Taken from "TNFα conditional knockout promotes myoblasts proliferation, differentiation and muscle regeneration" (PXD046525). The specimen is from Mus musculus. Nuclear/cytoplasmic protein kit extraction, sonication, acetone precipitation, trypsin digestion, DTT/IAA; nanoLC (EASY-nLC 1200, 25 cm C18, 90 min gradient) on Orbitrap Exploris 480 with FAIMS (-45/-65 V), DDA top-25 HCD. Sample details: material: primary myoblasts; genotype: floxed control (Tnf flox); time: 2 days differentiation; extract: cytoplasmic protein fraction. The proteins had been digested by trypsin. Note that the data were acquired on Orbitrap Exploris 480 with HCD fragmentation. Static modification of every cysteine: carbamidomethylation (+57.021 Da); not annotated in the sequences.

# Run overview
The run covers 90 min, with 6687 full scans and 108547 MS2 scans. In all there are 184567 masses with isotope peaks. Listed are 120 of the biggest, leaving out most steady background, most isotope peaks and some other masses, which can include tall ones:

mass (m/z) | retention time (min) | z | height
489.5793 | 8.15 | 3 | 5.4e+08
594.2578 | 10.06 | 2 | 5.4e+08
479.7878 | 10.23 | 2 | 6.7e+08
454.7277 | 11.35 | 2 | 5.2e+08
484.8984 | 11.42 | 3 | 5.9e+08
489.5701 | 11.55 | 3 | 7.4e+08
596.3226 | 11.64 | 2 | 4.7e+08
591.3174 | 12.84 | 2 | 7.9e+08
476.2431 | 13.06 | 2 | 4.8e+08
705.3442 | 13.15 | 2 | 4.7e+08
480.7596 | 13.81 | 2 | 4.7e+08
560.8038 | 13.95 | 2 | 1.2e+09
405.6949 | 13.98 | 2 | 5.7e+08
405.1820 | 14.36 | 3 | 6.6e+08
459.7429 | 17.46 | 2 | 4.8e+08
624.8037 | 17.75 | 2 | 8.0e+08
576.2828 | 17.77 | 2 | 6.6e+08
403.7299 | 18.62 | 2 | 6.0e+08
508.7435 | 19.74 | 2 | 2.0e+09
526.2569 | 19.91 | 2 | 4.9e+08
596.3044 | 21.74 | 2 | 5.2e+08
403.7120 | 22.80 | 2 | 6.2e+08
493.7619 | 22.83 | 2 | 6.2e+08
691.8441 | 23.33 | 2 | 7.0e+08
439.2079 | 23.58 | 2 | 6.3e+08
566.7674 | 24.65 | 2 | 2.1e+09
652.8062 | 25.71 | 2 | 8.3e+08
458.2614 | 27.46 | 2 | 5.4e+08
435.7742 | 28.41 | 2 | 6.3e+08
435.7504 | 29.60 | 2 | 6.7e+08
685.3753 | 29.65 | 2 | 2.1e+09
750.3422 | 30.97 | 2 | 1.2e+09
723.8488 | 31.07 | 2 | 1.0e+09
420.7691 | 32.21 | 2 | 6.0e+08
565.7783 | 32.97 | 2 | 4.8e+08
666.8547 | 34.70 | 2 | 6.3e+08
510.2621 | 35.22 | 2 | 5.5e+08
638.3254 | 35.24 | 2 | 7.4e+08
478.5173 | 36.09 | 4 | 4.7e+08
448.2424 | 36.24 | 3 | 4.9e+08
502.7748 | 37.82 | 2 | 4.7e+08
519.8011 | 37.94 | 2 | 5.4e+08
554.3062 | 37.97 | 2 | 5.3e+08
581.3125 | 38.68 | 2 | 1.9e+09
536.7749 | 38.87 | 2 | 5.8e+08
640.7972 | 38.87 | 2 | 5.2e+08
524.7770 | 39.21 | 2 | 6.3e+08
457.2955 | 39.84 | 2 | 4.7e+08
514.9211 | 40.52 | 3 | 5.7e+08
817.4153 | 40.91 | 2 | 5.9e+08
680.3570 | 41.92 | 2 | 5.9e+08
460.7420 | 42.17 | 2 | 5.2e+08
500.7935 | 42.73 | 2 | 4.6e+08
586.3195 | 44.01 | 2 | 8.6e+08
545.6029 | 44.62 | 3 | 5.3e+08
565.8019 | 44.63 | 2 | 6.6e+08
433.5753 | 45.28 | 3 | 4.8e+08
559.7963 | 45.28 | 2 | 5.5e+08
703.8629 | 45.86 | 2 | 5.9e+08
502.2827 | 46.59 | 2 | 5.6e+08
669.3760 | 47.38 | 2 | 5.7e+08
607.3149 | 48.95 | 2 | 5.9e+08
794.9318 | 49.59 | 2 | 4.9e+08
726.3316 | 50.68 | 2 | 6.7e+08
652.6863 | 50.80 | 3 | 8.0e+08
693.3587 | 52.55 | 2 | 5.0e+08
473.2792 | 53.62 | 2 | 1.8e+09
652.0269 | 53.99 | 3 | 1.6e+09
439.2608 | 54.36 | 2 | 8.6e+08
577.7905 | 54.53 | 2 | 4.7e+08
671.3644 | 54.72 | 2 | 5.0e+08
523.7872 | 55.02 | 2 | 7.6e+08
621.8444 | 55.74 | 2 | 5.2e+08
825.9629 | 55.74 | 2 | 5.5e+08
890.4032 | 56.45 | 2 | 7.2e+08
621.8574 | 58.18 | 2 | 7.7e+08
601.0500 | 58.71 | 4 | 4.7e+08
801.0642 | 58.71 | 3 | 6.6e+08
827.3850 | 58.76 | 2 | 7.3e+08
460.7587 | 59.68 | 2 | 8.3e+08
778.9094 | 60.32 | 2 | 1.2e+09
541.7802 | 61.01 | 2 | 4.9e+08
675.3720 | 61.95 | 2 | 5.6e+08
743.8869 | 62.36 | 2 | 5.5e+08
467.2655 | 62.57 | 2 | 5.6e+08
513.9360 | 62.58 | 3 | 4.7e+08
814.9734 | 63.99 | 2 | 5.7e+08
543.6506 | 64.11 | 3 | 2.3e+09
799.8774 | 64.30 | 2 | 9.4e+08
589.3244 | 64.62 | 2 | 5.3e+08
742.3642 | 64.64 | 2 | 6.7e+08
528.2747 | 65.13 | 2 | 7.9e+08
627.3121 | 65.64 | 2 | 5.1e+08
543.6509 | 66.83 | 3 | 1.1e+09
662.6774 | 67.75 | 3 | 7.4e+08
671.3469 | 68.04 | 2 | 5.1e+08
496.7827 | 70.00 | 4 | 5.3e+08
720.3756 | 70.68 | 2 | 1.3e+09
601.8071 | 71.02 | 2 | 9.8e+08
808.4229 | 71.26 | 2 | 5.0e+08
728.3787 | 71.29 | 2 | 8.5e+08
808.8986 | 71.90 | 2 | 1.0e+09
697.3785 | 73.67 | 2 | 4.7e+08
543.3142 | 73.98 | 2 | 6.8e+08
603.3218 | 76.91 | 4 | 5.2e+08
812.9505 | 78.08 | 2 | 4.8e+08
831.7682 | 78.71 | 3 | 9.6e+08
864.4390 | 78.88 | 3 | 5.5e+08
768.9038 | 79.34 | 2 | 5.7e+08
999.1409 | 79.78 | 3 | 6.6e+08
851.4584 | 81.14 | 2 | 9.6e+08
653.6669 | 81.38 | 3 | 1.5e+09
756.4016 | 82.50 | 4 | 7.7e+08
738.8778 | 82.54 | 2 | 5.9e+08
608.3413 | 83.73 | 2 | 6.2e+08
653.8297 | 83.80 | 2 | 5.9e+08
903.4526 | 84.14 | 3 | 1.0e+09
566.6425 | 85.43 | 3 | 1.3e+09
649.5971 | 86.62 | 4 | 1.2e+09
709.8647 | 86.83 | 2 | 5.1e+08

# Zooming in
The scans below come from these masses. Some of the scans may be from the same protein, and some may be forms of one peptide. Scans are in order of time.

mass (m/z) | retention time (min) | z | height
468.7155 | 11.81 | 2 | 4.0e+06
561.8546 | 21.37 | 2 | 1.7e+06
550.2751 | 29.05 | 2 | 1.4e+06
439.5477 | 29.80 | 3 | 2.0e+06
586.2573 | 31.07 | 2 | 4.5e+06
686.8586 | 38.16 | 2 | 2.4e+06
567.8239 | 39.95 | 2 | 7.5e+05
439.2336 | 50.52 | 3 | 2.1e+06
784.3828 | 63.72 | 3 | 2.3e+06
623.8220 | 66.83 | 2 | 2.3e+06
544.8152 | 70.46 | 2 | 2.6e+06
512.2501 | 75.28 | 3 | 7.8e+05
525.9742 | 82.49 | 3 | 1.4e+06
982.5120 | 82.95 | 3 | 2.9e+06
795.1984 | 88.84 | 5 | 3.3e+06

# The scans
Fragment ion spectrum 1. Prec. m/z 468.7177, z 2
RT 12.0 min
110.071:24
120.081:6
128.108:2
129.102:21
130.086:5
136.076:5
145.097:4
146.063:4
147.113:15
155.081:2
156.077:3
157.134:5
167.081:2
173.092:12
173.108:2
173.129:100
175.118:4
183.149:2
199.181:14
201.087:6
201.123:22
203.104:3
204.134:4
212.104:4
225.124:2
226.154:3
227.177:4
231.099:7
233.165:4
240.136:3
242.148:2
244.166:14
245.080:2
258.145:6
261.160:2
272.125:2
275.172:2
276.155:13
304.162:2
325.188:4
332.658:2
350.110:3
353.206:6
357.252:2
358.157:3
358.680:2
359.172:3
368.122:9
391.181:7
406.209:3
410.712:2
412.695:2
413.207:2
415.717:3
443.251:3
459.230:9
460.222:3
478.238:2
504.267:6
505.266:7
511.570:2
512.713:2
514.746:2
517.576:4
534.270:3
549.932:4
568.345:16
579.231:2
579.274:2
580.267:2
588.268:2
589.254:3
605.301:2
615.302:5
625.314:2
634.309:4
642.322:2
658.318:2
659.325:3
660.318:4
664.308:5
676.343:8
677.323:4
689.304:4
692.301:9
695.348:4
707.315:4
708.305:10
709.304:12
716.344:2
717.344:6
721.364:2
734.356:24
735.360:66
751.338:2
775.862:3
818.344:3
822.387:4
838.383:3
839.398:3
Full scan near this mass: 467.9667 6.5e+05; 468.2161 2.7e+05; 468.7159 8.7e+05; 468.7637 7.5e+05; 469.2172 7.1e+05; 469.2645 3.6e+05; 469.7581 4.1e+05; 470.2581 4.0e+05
Peak annotations: 147.11 (y1 +K), 204.13 (y2 +G), 275.17 (y3 +A), 406.21 (y4 +M), 534.27 (y5 +Q), 201.09 (b2 +AE), 272.13 (b3 +A), 129.10 (y1-H2O), 130.09 (y1-NH3), 258.15 (y3-NH3), 173.09 (a2)
Best candidate: AEAMQMAGK (90%)
Protein: Dihydroxyacetone phosphate acyltransferase (Gnpat, P98192)
Probably mixed in: TVTEIDEK, 2+, precursor 467.74. Ions: 201.12 (b2), 276.16 (y2), 391.18 (y3), 504.27 (y4), 659.33 (b6), 734.36 (y6)

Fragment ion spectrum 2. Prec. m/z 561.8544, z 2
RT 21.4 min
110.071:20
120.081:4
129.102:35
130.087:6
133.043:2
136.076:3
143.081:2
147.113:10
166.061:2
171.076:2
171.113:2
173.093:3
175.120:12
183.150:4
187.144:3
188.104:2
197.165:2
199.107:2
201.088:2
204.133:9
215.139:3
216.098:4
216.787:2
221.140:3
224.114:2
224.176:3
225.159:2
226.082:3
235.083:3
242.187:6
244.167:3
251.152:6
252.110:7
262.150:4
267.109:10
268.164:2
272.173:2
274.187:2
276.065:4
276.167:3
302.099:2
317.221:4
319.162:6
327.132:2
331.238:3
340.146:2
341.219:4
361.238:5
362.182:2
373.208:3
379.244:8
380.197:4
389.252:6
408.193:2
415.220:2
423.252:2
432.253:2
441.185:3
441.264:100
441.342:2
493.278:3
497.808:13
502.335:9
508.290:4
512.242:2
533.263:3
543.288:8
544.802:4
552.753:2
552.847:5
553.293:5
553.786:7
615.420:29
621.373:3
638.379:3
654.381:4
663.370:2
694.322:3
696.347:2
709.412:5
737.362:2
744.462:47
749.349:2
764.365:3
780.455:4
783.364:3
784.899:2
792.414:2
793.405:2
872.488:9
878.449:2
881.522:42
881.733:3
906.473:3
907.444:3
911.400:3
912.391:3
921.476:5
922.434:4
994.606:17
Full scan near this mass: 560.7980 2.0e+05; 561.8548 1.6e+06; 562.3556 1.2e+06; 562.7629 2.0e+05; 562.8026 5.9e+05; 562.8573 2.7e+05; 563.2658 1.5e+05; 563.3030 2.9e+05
Peak annotations: 175.12 (y1 +R), 276.17 (y2 +T), 389.25 (y3 +I), 502.34 (y4 +I), 615.42 (y5 +L), 744.46 (y6 +E), 881.52 (y7 +H), 441.26 (y7++), 994.61 (y8 +L), 497.81 (y8++), 242.19 (b2 +KL), 379.24 (b3 +H), 508.29 (b4 +E), 621.37 (b5 +L), 224.18 (b2-H2O), 225.16 (b2-NH3), 361.24 (b3-H2O), 552.85 (precursor-H2O++), 187.14 (internal IT-CO), 215.14 (internal IT), 251.15 (internal LH), 267.11 (internal HE), 493.28 (internal LHEL), 110.07 (immonium H)
Best candidate: KLHELIITR (99%)
Protein: Calpain-1 catalytic subunit (Capn1, O35350)

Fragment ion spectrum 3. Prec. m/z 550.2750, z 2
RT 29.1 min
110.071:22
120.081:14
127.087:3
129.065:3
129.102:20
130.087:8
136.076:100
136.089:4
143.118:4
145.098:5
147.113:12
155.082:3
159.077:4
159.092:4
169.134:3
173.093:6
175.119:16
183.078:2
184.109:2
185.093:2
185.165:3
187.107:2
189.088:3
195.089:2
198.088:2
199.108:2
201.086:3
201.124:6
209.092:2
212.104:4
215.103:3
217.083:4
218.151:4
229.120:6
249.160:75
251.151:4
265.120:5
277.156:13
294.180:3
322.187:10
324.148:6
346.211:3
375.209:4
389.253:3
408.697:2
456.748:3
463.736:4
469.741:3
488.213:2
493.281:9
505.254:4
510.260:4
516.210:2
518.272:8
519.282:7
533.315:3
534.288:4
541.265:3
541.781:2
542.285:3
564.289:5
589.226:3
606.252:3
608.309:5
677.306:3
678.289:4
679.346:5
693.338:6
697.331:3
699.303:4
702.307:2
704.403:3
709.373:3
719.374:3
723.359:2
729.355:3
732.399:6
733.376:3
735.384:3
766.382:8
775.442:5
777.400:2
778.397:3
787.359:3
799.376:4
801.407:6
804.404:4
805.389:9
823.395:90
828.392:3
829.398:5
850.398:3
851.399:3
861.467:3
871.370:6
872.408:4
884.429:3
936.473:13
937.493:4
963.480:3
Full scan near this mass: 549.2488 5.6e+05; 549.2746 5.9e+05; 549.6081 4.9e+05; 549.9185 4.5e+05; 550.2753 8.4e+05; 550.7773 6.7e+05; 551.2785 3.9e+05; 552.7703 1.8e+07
Peak annotations: 147.11 (y1 +K), 218.15 (y2 +A), 346.21 (y3 +Q), 493.28 (y4 +F), 608.31 (y5 +D), 679.35 (y6 +A), 766.38 (y7 +S), 823.40 (y8 +G), 936.47 (y9 +L), 277.16 (b2 +YL), 129.10 (y1-H2O), 130.09 (y1-NH3), 201.12 (y2-NH3), 805.39 (y8-H2O), 249.16 (a2), 541.27 (precursor-H2O++), 159.08 (internal SA), 120.08 (immonium F), 136.08 (immonium Y)
Best candidate: YLGSADFQAK (99%)
Protein: G-protein coupled receptor 176 (Gpr176, Q80WT4)

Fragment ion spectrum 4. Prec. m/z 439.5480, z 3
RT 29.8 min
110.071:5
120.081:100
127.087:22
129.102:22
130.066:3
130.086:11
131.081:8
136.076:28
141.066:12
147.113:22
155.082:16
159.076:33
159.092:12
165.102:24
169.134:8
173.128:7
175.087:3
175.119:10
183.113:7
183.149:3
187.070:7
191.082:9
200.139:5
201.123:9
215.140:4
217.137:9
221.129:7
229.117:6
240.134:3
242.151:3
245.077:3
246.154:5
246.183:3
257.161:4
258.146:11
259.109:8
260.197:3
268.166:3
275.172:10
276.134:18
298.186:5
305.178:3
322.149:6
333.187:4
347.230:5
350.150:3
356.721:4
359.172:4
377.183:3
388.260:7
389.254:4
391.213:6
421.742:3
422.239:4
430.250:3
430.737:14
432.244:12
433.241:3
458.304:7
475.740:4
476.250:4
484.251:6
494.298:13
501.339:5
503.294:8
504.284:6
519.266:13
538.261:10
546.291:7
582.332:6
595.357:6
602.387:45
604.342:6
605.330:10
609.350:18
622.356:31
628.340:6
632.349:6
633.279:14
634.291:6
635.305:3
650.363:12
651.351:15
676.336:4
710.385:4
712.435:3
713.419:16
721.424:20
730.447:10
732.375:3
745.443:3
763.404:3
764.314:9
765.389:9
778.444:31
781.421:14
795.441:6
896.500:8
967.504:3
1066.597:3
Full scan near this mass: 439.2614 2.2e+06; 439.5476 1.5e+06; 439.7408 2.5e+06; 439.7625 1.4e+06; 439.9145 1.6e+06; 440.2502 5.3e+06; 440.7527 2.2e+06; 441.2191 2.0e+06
Peak annotations: 147.11 (y1 +K), 260.20 (y2 +I), 458.30 (y4 +PT), 595.36 (y5 +H), 298.19 (y5++), 710.39 (y6 +D), 781.42 (y7 +A), 391.21 (y7++), 967.50 (y8 +W), 484.25 (y8++), 187.07 (b2 +GE), 129.10 (y1-H2O), 130.09 (y1-NH3), 763.40 (y7-H2O), 475.74 (y8-NH3++), 159.08 (a2), 110.07 (immonium H), 136.08 (immonium Y), 159.09 (immonium W)
Best candidate: GEYWADHPTIK (99%)
Protein: Probable E3 ubiquitin-protein ligase HERC4 (Herc4, Q6PAV2)
Probably mixed in: TGVQFTVK, 2+, precursor 440.25. Ions: 246.18 (y2), 258.15 (b3), 347.23 (y3), 494.30 (y4), 622.36 (y5), 721.42 (y6), 778.44 (y7)

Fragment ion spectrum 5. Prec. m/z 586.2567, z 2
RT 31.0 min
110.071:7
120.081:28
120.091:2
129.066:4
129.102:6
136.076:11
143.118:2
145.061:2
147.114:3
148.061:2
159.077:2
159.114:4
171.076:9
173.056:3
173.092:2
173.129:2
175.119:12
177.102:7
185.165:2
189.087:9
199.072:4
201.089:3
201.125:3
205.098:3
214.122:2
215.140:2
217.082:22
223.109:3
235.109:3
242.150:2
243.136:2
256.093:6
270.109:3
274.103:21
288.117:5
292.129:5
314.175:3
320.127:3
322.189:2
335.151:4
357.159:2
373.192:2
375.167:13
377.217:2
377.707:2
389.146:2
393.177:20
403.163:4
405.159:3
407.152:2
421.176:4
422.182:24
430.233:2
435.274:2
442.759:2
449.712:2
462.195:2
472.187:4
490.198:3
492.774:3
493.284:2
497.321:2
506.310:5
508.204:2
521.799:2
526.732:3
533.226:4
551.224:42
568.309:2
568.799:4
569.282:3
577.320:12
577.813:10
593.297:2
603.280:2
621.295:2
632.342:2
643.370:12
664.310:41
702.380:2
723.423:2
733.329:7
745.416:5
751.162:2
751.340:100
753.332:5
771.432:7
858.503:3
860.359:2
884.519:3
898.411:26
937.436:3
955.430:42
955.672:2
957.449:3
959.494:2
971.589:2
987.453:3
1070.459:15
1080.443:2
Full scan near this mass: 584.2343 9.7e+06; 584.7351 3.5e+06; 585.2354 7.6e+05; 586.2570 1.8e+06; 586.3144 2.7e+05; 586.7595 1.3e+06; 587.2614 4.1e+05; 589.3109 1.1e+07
Peak annotations: 175.12 (y1 +R), 335.15 (y2 +C), 422.18 (y3 +S), 551.22 (y4 +E), 664.31 (y5 +L), 751.34 (y6 +S), 898.41 (y7 +F), 449.71 (y7++), 955.43 (y8 +G), 1070.46 (y9 +N[Deamidated]), 217.08 (b2 +TN[Deamidated]), 274.10 (b3 +G), 421.18 (b4 +F), 508.20 (b5 +S), 405.16 (y3-NH3), 733.33 (y6-H2O), 526.73 (y9-H2O++), 199.07 (b2-H2O), 256.09 (b3-H2O), 403.16 (b4-H2O), 490.20 (b5-H2O), 603.28 (b6-H2O), 189.09 (a2), 393.18 (a4), 145.06 (internal N[Deamidated]G-CO), 173.06 (internal N[Deamidated]G), 173.13 (internal SL-CO), 177.10 (internal GF-CO), 201.13 (internal SL), 205.10 (internal GF), 215.14 (internal LE-CO), 235.11 (internal FS), 243.14 (internal LE), 292.13 (internal GFS), 320.13 (internal N[Deamidated]GF), 120.08 (immonium F)
Best candidate: TN[Deamidated]GFSLESCR (99%)
Protein: Calpain-1 catalytic subunit (Capn1, O35350)

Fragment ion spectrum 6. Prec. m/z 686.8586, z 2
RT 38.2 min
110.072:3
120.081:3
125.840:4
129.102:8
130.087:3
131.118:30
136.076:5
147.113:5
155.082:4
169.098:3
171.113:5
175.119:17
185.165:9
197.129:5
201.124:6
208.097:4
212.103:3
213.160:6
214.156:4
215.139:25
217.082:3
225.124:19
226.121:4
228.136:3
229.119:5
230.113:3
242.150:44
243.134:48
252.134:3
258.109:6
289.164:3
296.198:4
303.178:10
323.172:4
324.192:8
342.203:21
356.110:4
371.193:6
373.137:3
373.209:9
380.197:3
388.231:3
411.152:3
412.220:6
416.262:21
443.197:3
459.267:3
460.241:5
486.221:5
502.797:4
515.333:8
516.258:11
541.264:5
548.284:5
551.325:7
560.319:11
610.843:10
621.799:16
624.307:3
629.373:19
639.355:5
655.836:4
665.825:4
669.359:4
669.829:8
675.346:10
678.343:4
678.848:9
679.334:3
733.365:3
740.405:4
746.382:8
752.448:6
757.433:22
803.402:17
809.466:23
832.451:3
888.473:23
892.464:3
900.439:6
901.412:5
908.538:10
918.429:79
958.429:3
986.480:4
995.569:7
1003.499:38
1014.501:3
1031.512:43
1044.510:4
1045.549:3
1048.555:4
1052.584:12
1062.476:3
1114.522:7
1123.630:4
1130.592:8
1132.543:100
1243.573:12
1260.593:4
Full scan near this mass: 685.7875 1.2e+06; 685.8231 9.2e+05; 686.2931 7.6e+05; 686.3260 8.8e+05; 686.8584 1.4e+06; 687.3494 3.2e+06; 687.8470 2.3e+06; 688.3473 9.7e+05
Peak annotations: 175.12 (y1 +R), 289.16 (y2 +N), 388.23 (y3 +V), 459.27 (y4 +A), 560.32 (y5 +T), 675.35 (y6 +D), 746.38 (y7 +A), 803.40 (y8 +G), 918.43 (y9 +N[Deamidated]), 1031.51 (y10 +L), 516.26 (y10++), 1130.59 (y11 +V), 243.13 (b2 +EL), 342.20 (b3 +V), 901.41 (y9-NH3), 1014.50 (y10-NH3), 225.12 (b2-H2O), 324.19 (b3-H2O), 215.14 (a2), 678.34 (precursor-NH3++)
Best candidate: ELVLN[Deamidated]GADTAVNR (99%)
Protein: Probable E3 ubiquitin-protein ligase HERC4 (Herc4, Q6PAV2)

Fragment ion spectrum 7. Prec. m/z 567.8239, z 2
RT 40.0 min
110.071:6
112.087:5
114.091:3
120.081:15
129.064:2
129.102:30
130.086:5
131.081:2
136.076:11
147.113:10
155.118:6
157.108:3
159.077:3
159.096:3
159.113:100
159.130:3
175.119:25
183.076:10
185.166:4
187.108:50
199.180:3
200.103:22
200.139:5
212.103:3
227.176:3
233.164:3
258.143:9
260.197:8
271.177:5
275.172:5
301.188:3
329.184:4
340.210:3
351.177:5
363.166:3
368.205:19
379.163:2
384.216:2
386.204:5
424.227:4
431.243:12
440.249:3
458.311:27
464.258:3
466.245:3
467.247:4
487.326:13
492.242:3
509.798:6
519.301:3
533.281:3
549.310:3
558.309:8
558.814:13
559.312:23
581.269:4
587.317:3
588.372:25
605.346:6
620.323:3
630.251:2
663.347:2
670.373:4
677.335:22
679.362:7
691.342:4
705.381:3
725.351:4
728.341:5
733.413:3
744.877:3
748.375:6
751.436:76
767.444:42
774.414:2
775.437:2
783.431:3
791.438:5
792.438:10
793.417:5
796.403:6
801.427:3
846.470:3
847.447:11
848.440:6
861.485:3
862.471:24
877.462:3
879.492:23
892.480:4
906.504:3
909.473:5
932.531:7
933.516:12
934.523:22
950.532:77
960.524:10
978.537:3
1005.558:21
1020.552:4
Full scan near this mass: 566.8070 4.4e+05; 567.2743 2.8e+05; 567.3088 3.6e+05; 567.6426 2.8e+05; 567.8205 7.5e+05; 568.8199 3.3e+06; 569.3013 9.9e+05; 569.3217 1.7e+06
Peak annotations: 175.12 (y1 +R), 458.31 (y4 +AVL), 767.44 (y7 +PPD), 519.30 (y9++ +NR), 212.10 (b2 +PN), 368.21 (b3 +R), 677.34 (b6 +PPD), 748.38 (b7 +A), 847.45 (b8 +V), 424.23 (b8++), 960.52 (b9 +L), 157.11 (y1-H2O), 271.18 (y2-NH3), 906.50 (y8-NH3), 1020.55 (y9-NH3), 351.18 (b3-NH3), 340.21 (a3), 932.53 (a9), 558.81 (precursor-H2O++), 559.31 (precursor-NH3++), 466.25 (internal RPPD), 112.09 (immonium R-NH3)
Best candidate: PNRPPDAVLR (99%)
Protein: Peroxisomal multifunctional enzyme type 2 (Hsd17b4, P51660)

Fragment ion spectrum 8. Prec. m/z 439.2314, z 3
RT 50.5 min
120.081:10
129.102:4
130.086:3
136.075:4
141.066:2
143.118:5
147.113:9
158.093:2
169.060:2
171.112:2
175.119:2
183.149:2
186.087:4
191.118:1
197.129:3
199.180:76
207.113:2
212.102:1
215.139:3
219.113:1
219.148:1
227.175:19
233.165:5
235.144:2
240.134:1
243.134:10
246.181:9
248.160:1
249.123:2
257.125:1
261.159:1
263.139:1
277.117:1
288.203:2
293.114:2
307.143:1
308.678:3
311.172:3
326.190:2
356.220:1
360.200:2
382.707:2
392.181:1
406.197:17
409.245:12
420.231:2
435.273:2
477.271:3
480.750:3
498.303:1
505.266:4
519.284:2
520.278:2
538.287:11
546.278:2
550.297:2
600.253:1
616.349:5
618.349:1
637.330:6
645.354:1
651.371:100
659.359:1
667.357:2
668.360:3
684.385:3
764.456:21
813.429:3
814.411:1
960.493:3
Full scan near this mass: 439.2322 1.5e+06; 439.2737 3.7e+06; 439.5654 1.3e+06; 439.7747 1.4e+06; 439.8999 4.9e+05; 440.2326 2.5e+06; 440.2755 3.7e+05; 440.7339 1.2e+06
Peak annotations: 147.11 (y1 +K), 248.16 (y2 +T), 498.30 (y4 +HI), 684.39 (y5 +W), 813.43 (y6 +E), 960.49 (y7 +F), 480.75 (y7++), 186.09 (b2 +AN), 257.13 (b3 +A), 129.10 (y1-H2O), 130.09 (y1-NH3), 667.36 (y5-NH3), 169.06 (b2-NH3), 158.09 (a2), 120.08 (immonium F)
Best candidate: ANAVFEWHITK (90%)
Protein: Peroxisomal multifunctional enzyme type 2 (Hsd17b4, P51660)

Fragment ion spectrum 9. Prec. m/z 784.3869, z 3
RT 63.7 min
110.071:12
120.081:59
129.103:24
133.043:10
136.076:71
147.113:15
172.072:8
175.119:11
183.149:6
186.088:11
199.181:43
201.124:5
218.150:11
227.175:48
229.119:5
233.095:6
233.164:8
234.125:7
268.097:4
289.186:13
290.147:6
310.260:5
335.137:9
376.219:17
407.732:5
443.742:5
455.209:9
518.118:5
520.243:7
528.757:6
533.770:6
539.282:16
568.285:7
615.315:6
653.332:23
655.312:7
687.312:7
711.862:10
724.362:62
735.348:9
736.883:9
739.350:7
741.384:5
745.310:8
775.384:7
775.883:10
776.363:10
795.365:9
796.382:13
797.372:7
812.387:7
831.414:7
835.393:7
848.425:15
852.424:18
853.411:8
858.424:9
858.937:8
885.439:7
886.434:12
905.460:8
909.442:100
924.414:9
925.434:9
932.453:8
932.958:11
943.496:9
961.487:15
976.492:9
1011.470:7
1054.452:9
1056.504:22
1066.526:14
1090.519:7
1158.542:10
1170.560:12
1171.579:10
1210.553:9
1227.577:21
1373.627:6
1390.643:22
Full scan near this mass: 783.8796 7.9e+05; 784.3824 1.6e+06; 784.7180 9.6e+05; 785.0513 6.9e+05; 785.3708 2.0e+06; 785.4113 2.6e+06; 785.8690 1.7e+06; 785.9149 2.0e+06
Peak annotations: 147.11 (y1 +K), 218.15 (y2 +A), 289.19 (y3 +A), 376.22 (y4 +S), 539.28 (y5 +Y), 653.33 (y6 +N), 724.36 (y7 +A), 852.42 (y8 +Q), 909.44 (y9 +G), 1056.50 (y10 +F), 528.76 (y10++), 1170.56 (y11 +N), 1227.58 (y12 +G), 1390.64 (y13 +Y), 227.18 (b2 +IL), 848.43 (b9), 961.49 (b10 +I), 129.10 (y1-H2O), 201.12 (y2-NH3), 835.39 (y8-NH3), 520.24 (y10-NH3++), 1210.55 (y12-NH3), 1373.63 (y13-NH3), 687.31 (y13-NH3++), 615.32 (b6-H2O), 943.50 (b10-H2O), 199.18 (a2), 172.07 (internal GN), 186.09 (internal GQ), 233.10 (internal MT), 335.14 (internal YGN), 120.08 (immonium F), 136.08 (immonium Y)
Best candidate: ILMTSSASGIYGNFGQANYSAAK (99%)
Protein: Peroxisomal multifunctional enzyme type 2 (Hsd17b4, P51660)

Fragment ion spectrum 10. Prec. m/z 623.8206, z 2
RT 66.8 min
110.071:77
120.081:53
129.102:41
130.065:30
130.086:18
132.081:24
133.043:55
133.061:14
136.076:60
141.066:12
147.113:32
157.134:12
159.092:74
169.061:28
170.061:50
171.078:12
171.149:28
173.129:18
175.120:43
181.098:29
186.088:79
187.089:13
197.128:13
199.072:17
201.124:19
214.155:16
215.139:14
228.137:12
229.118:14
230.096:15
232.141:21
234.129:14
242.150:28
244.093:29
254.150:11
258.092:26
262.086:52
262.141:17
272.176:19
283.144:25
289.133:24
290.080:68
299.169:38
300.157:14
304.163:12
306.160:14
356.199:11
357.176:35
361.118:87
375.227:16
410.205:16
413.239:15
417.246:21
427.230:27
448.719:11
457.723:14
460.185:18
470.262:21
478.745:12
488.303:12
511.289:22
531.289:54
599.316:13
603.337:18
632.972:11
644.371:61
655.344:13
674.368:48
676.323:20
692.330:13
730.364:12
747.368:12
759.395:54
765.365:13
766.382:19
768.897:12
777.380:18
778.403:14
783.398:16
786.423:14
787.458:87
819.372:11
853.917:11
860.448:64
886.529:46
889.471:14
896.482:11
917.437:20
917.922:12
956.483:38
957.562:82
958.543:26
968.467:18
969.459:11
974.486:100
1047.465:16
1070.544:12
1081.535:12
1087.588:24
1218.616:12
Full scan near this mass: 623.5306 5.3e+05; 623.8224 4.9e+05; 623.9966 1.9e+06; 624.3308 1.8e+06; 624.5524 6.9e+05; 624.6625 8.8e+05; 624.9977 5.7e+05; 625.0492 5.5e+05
Peak annotations: 147.11 (y1 +K), 262.14 (y2 +D), 375.23 (y3 +L), 488.30 (y4 +I), 603.34 (y5 +D), 674.37 (y6 +A), 787.46 (y7 +I), 886.53 (y8 +V), 957.56 (y9 +A), 290.08 (b2 +CE), 361.12 (b3 +A), 460.19 (b4 +V), 129.10 (y1-H2O), 130.09 (y1-NH3), 133.04 (a1), 262.09 (a2), 300.16 (internal EAV), 413.24 (internal EAVI)
Best candidate: CEAVIADILDK (99%)
Protein: Peroxisomal multifunctional enzyme type 2 (Hsd17b4, P51660)
Probably mixed in: ANLQIDQINTDLNLER, 3+, precursor 623.99. Ions: 175.12 (y1), 186.09 (b2), 299.17 (b3), 304.16 (y2), 417.25 (y3), 427.23 (b4), 531.29 (y4), 644.37 (y5), 655.34 (b6), 759.40 (y6), 783.40 (b7), 860.45 (y7), 896.48 (b8), 974.49 (y8)

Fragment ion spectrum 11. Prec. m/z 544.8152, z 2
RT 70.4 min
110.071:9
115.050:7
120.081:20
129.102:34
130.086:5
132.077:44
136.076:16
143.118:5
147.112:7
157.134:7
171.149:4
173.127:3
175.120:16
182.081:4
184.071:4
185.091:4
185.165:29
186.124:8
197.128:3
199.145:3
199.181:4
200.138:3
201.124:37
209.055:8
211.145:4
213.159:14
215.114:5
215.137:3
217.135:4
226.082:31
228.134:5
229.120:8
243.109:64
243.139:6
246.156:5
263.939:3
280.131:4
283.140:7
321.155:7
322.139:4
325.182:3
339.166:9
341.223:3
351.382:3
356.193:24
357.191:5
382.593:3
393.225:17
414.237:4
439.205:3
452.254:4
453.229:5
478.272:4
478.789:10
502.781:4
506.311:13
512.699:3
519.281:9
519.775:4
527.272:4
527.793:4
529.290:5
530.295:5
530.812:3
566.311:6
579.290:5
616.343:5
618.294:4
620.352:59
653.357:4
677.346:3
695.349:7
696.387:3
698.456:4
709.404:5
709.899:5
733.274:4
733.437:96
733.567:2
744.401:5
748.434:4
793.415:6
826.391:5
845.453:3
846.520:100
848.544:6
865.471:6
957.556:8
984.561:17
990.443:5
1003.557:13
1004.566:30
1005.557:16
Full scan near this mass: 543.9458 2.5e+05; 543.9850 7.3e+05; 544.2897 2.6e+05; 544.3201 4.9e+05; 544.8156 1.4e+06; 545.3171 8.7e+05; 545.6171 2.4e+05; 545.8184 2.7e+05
Peak annotations: 175.12 (y1 +R), 246.16 (y2 +A), 393.23 (y3 +F), 506.31 (y4 +I), 620.35 (y5 +N), 733.44 (y6 +L), 846.52 (y7 +L), 243.11 (b2 +NQ), 356.19 (b3 +L), 957.56 (y8-NH3), 226.08 (b2-NH3), 339.17 (b3-NH3), 452.25 (b4-NH3), 215.11 (a2), 200.14 (internal LN-CO), 228.13 (internal LN), 120.08 (immonium F)
Best candidate: NQLLNIFAR (99%)
Protein: Dihydroxyacetone phosphate acyltransferase (Gnpat, P98192)

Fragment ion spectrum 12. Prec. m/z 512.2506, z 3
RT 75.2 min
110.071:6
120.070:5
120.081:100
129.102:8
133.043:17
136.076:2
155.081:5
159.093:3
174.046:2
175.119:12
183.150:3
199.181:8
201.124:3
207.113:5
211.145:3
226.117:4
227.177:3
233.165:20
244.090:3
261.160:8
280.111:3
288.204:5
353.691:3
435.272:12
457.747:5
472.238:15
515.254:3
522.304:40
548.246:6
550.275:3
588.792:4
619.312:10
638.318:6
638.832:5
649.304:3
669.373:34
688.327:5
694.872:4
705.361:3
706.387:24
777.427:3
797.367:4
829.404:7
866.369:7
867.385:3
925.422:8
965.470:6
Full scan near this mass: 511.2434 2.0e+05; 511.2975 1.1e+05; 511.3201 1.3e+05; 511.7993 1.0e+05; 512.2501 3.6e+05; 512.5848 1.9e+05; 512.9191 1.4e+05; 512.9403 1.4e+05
Peak annotations: 175.12 (y1 +R), 288.20 (y2 +L), 435.27 (y3 +F), 522.30 (y4 +S), 669.37 (y5 +F), 829.40 (y6 +C), 472.24 (b4), 619.31 (b5 +F), 866.37 (b7 +SC), 688.33 (b6-H2O), 233.17 (internal FL-CO), 261.16 (internal FL), 120.08 (immonium F), 133.04 (immonium C(cam))
Best candidate: KEDVFSCFSFLR (99%)
Protein: Dihydroxyacetone phosphate acyltransferase (Gnpat, P98192)

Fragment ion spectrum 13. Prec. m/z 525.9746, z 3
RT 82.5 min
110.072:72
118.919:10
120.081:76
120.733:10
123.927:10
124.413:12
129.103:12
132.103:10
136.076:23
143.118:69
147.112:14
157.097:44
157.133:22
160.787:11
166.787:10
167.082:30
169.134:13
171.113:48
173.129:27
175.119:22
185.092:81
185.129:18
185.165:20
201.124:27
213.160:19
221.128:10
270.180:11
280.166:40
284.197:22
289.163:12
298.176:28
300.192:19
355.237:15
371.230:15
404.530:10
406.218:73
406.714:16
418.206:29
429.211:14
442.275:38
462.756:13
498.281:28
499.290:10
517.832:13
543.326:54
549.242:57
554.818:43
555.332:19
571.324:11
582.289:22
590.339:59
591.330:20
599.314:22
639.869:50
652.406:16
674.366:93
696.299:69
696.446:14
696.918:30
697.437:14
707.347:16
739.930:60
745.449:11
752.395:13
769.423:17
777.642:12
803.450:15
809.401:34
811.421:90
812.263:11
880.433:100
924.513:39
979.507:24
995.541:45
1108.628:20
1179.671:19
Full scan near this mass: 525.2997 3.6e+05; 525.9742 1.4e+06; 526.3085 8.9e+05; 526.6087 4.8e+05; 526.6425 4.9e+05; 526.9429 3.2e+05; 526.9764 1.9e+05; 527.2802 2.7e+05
Peak annotations: 175.12 (y1 +R), 442.28 (y4 +PGL), 543.33 (y5 +T), 674.37 (y6 +M), 811.42 (y7 +H), 406.22 (y7++), 924.51 (y8 +L), 462.76 (y8++), 995.54 (y9 +A), 498.28 (y9++), 1108.63 (y10 +L), 554.82 (y10++), 1179.67 (y11 +A), 590.34 (y11++), 639.87 (y12++ +V), 739.93 (y14++ +SL), 185.09 (b2 +PS), 298.18 (b3 +L), 652.41 (b7), 167.08 (b2-H2O), 280.17 (b3-H2O), 157.10 (a2), 270.18 (a3), 143.12 (internal VA-CO), 157.13 (internal AL-CO), 171.11 (internal VA), 173.13 (internal SL-CO), 185.13 (internal AL), 185.17 (internal LV-CO), 201.12 (internal SL), 213.16 (internal LV), 284.20 (internal LVA), 300.19 (internal SLV), 355.24 (internal VALA), 371.23 (internal SLVA), 110.07 (immonium H)
Best candidate: PSLVALALHMTPGLR (99%)
Protein: Dihydroxyacetone phosphate acyltransferase (Gnpat, P98192)

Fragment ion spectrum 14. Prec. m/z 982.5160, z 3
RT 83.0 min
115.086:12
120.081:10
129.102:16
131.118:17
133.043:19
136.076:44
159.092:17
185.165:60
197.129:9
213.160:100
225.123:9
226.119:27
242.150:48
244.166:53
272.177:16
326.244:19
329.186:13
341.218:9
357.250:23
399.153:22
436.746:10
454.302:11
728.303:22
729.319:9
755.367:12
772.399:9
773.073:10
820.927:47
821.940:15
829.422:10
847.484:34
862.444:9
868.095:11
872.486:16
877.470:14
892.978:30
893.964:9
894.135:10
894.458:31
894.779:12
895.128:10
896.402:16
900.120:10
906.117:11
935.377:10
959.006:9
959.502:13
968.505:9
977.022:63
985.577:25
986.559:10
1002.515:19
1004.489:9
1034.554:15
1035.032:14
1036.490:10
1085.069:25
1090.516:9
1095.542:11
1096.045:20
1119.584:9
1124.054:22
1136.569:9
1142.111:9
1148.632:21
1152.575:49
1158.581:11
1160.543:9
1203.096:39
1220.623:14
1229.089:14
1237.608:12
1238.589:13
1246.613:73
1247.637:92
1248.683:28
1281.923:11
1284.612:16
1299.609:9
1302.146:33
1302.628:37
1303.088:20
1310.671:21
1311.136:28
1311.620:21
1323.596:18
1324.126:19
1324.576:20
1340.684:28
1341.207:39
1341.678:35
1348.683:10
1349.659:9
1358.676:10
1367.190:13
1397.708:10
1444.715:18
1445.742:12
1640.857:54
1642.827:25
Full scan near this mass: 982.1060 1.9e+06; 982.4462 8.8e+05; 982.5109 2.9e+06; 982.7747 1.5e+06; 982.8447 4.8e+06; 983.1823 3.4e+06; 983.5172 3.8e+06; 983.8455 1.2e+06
Peak annotations: 244.17 (y2 +PK), 357.25 (y3 +L), 1119.58 (y9), 1220.62 (y10 +T), 1444.72 (y12 +SH), 772.40 (y13++ +V), 1640.86 (y14 +P), 820.93 (y14++), 877.47 (y15++ +L), 959.01 (y16++ +Y), 1002.52 (y17++ +S), 1095.54 (y19++ +GE), 1124.05 (y20++ +G), 1152.58 (y21++ +G), 1203.10 (y22++ +T), 1246.61 (y23++ +S), 1367.19 (y25++ +IQ), 213.16 (b2 +LV), 326.24 (b3 +I), 454.30 (b4 +Q), 1237.61 (b23++), 129.10 (y1-H2O), 341.22 (y6-NH3++), 1340.68 (y11-NH3), 1358.68 (y25-NH3++), 185.17 (a2), 120.08 (immonium F), 133.04 (immonium C(cam)), 136.08 (immonium Y), 959.50 (y16++ iso1), 1096.05 (y19++ iso1), 1341.68 (y11-NH3 iso1)
Best candidate: LVIQSTGGGESYLPVSHTCFNLLDLPK (90%)
Protein: Probable E3 ubiquitin-protein ligase HERC4 (Herc4, Q6PAV2)

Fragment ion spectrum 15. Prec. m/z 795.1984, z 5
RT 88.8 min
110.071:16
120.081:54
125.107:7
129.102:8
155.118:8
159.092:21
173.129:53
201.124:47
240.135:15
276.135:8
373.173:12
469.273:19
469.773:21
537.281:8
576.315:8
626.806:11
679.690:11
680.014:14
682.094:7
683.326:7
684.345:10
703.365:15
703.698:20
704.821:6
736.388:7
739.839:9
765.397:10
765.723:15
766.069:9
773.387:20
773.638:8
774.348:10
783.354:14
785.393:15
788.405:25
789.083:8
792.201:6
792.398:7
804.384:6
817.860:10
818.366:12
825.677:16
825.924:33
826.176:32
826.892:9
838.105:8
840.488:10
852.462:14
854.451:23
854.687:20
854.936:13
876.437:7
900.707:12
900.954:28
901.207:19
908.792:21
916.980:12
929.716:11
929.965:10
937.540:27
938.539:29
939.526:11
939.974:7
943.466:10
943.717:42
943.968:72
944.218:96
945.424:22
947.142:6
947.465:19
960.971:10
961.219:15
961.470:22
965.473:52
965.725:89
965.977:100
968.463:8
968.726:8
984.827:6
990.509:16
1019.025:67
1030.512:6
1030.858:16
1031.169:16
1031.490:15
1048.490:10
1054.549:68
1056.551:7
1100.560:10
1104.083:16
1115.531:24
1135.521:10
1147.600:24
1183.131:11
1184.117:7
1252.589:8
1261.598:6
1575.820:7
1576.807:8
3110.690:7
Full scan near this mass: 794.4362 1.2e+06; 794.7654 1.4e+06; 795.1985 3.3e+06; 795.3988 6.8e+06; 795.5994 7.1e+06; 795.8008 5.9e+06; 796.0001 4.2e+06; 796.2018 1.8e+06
Peak annotations: 537.28 (y5), 684.35 (y6 +F), 785.39 (y7 +T), 945.42 (y8 +C), 1115.53 (y10 +GL), 1252.59 (y11 +H), 626.81 (y11++), 1575.82 (y14 +PIL), 788.41 (y14++), 852.46 (y15++ +K), 916.98 (y16++ +E), 990.51 (y17++ +F), 1019.03 (y18++ +G), 679.69 (y18+++), 1054.55 (y19++ +A), 703.37 (y19+++), 1104.08 (y20++ +V), 736.39 (y20+++), 1147.60 (y21++ +S), 765.40 (y21+++), 1183.13 (y22++ +A), 789.08 (y22+++), 838.11 (y23+++ +F), 876.44 (y24+++ +D), 908.79 (y25+++ +P), 947.14 (y26+++ +D), 984.83 (y27+++ +I), 1030.51 (y28+++ +H), 1100.56 (y30+++ +PL), 201.12 (b2 +LS), 373.17 (b4 +GD), 804.38 (b14++), 968.46 (b18++), 240.14 (b3-H2O), 173.13 (a2), 276.14 (internal AGF), 576.32 (internal PLHID), 110.07 (immonium H), 120.08 (immonium F), 159.09 (immonium W), 703.70 (y19+++ iso1)
Best candidate: LSGDWNPLHIDPDFASVAGFEKPILHGLCTFGFSAR (99%)
Protein: Peroxisomal multifunctional enzyme type 2 (Hsd17b4, P51660)

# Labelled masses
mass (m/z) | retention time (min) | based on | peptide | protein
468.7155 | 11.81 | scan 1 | AEAMQMAGK | Gnpat
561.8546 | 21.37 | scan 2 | KLHELIITR | Capn1
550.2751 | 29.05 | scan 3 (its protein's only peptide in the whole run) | YLGSADFQAK | Gpr176 (rests on one peptide)
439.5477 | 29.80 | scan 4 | GEYWADHPTIK | Herc4
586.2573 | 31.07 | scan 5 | TN[Deamidated]GFSLESCR | Capn1
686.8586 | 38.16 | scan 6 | ELVLN[Deamidated]GADTAVNR | Herc4
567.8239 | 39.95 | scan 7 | PNRPPDAVLR | Hsd17b4
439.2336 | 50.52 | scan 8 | ANAVFEWHITK | Hsd17b4
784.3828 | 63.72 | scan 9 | ILMTSSASGIYGNFGQANYSAAK | Hsd17b4
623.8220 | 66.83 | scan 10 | CEAVIADILDK | Hsd17b4
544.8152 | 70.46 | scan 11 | NQLLNIFAR | Gnpat
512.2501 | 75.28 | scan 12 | KEDVFSCFSFLR | Gnpat
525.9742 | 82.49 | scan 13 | PSLVALALHMTPGLR | Gnpat
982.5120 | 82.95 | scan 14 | LVIQSTGGGESYLPVSHTCFNLLDLPK | Herc4
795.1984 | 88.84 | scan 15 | LSGDWNPLHIDPDFASVAGFEKPILHGLCTFGFSAR | Hsd17b4

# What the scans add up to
- Scans 1, 11, 12 and 13: 4 peptides of Dihydroxyacetone phosphate acyltransferase (Gnpat, P98192). These scans cover residues 482-517 and 545-553 of its 678 residues.
- Scans 2 and 5: 2 peptides of Calpain-1 catalytic subunit (Capn1, O35350). These scans cover residues 581-590 and 653-661 of its 713 residues.
- Scans 4, 6 and 14: 3 peptides of Probable E3 ubiquitin-protein ligase HERC4 (Herc4, Q6PAV2). These scans cover residues 878-890, 960-970 and 1007-1033 of its 1057 residues.
- Scans 7, 8, 9, 10 and 15: 5 peptides of Peroxisomal multifunctional enzyme type 2 (Hsd17b4, P51660). These scans cover residues 146-168, 424-434, 484-493, 506-541 and 645-655 of its 735 residues.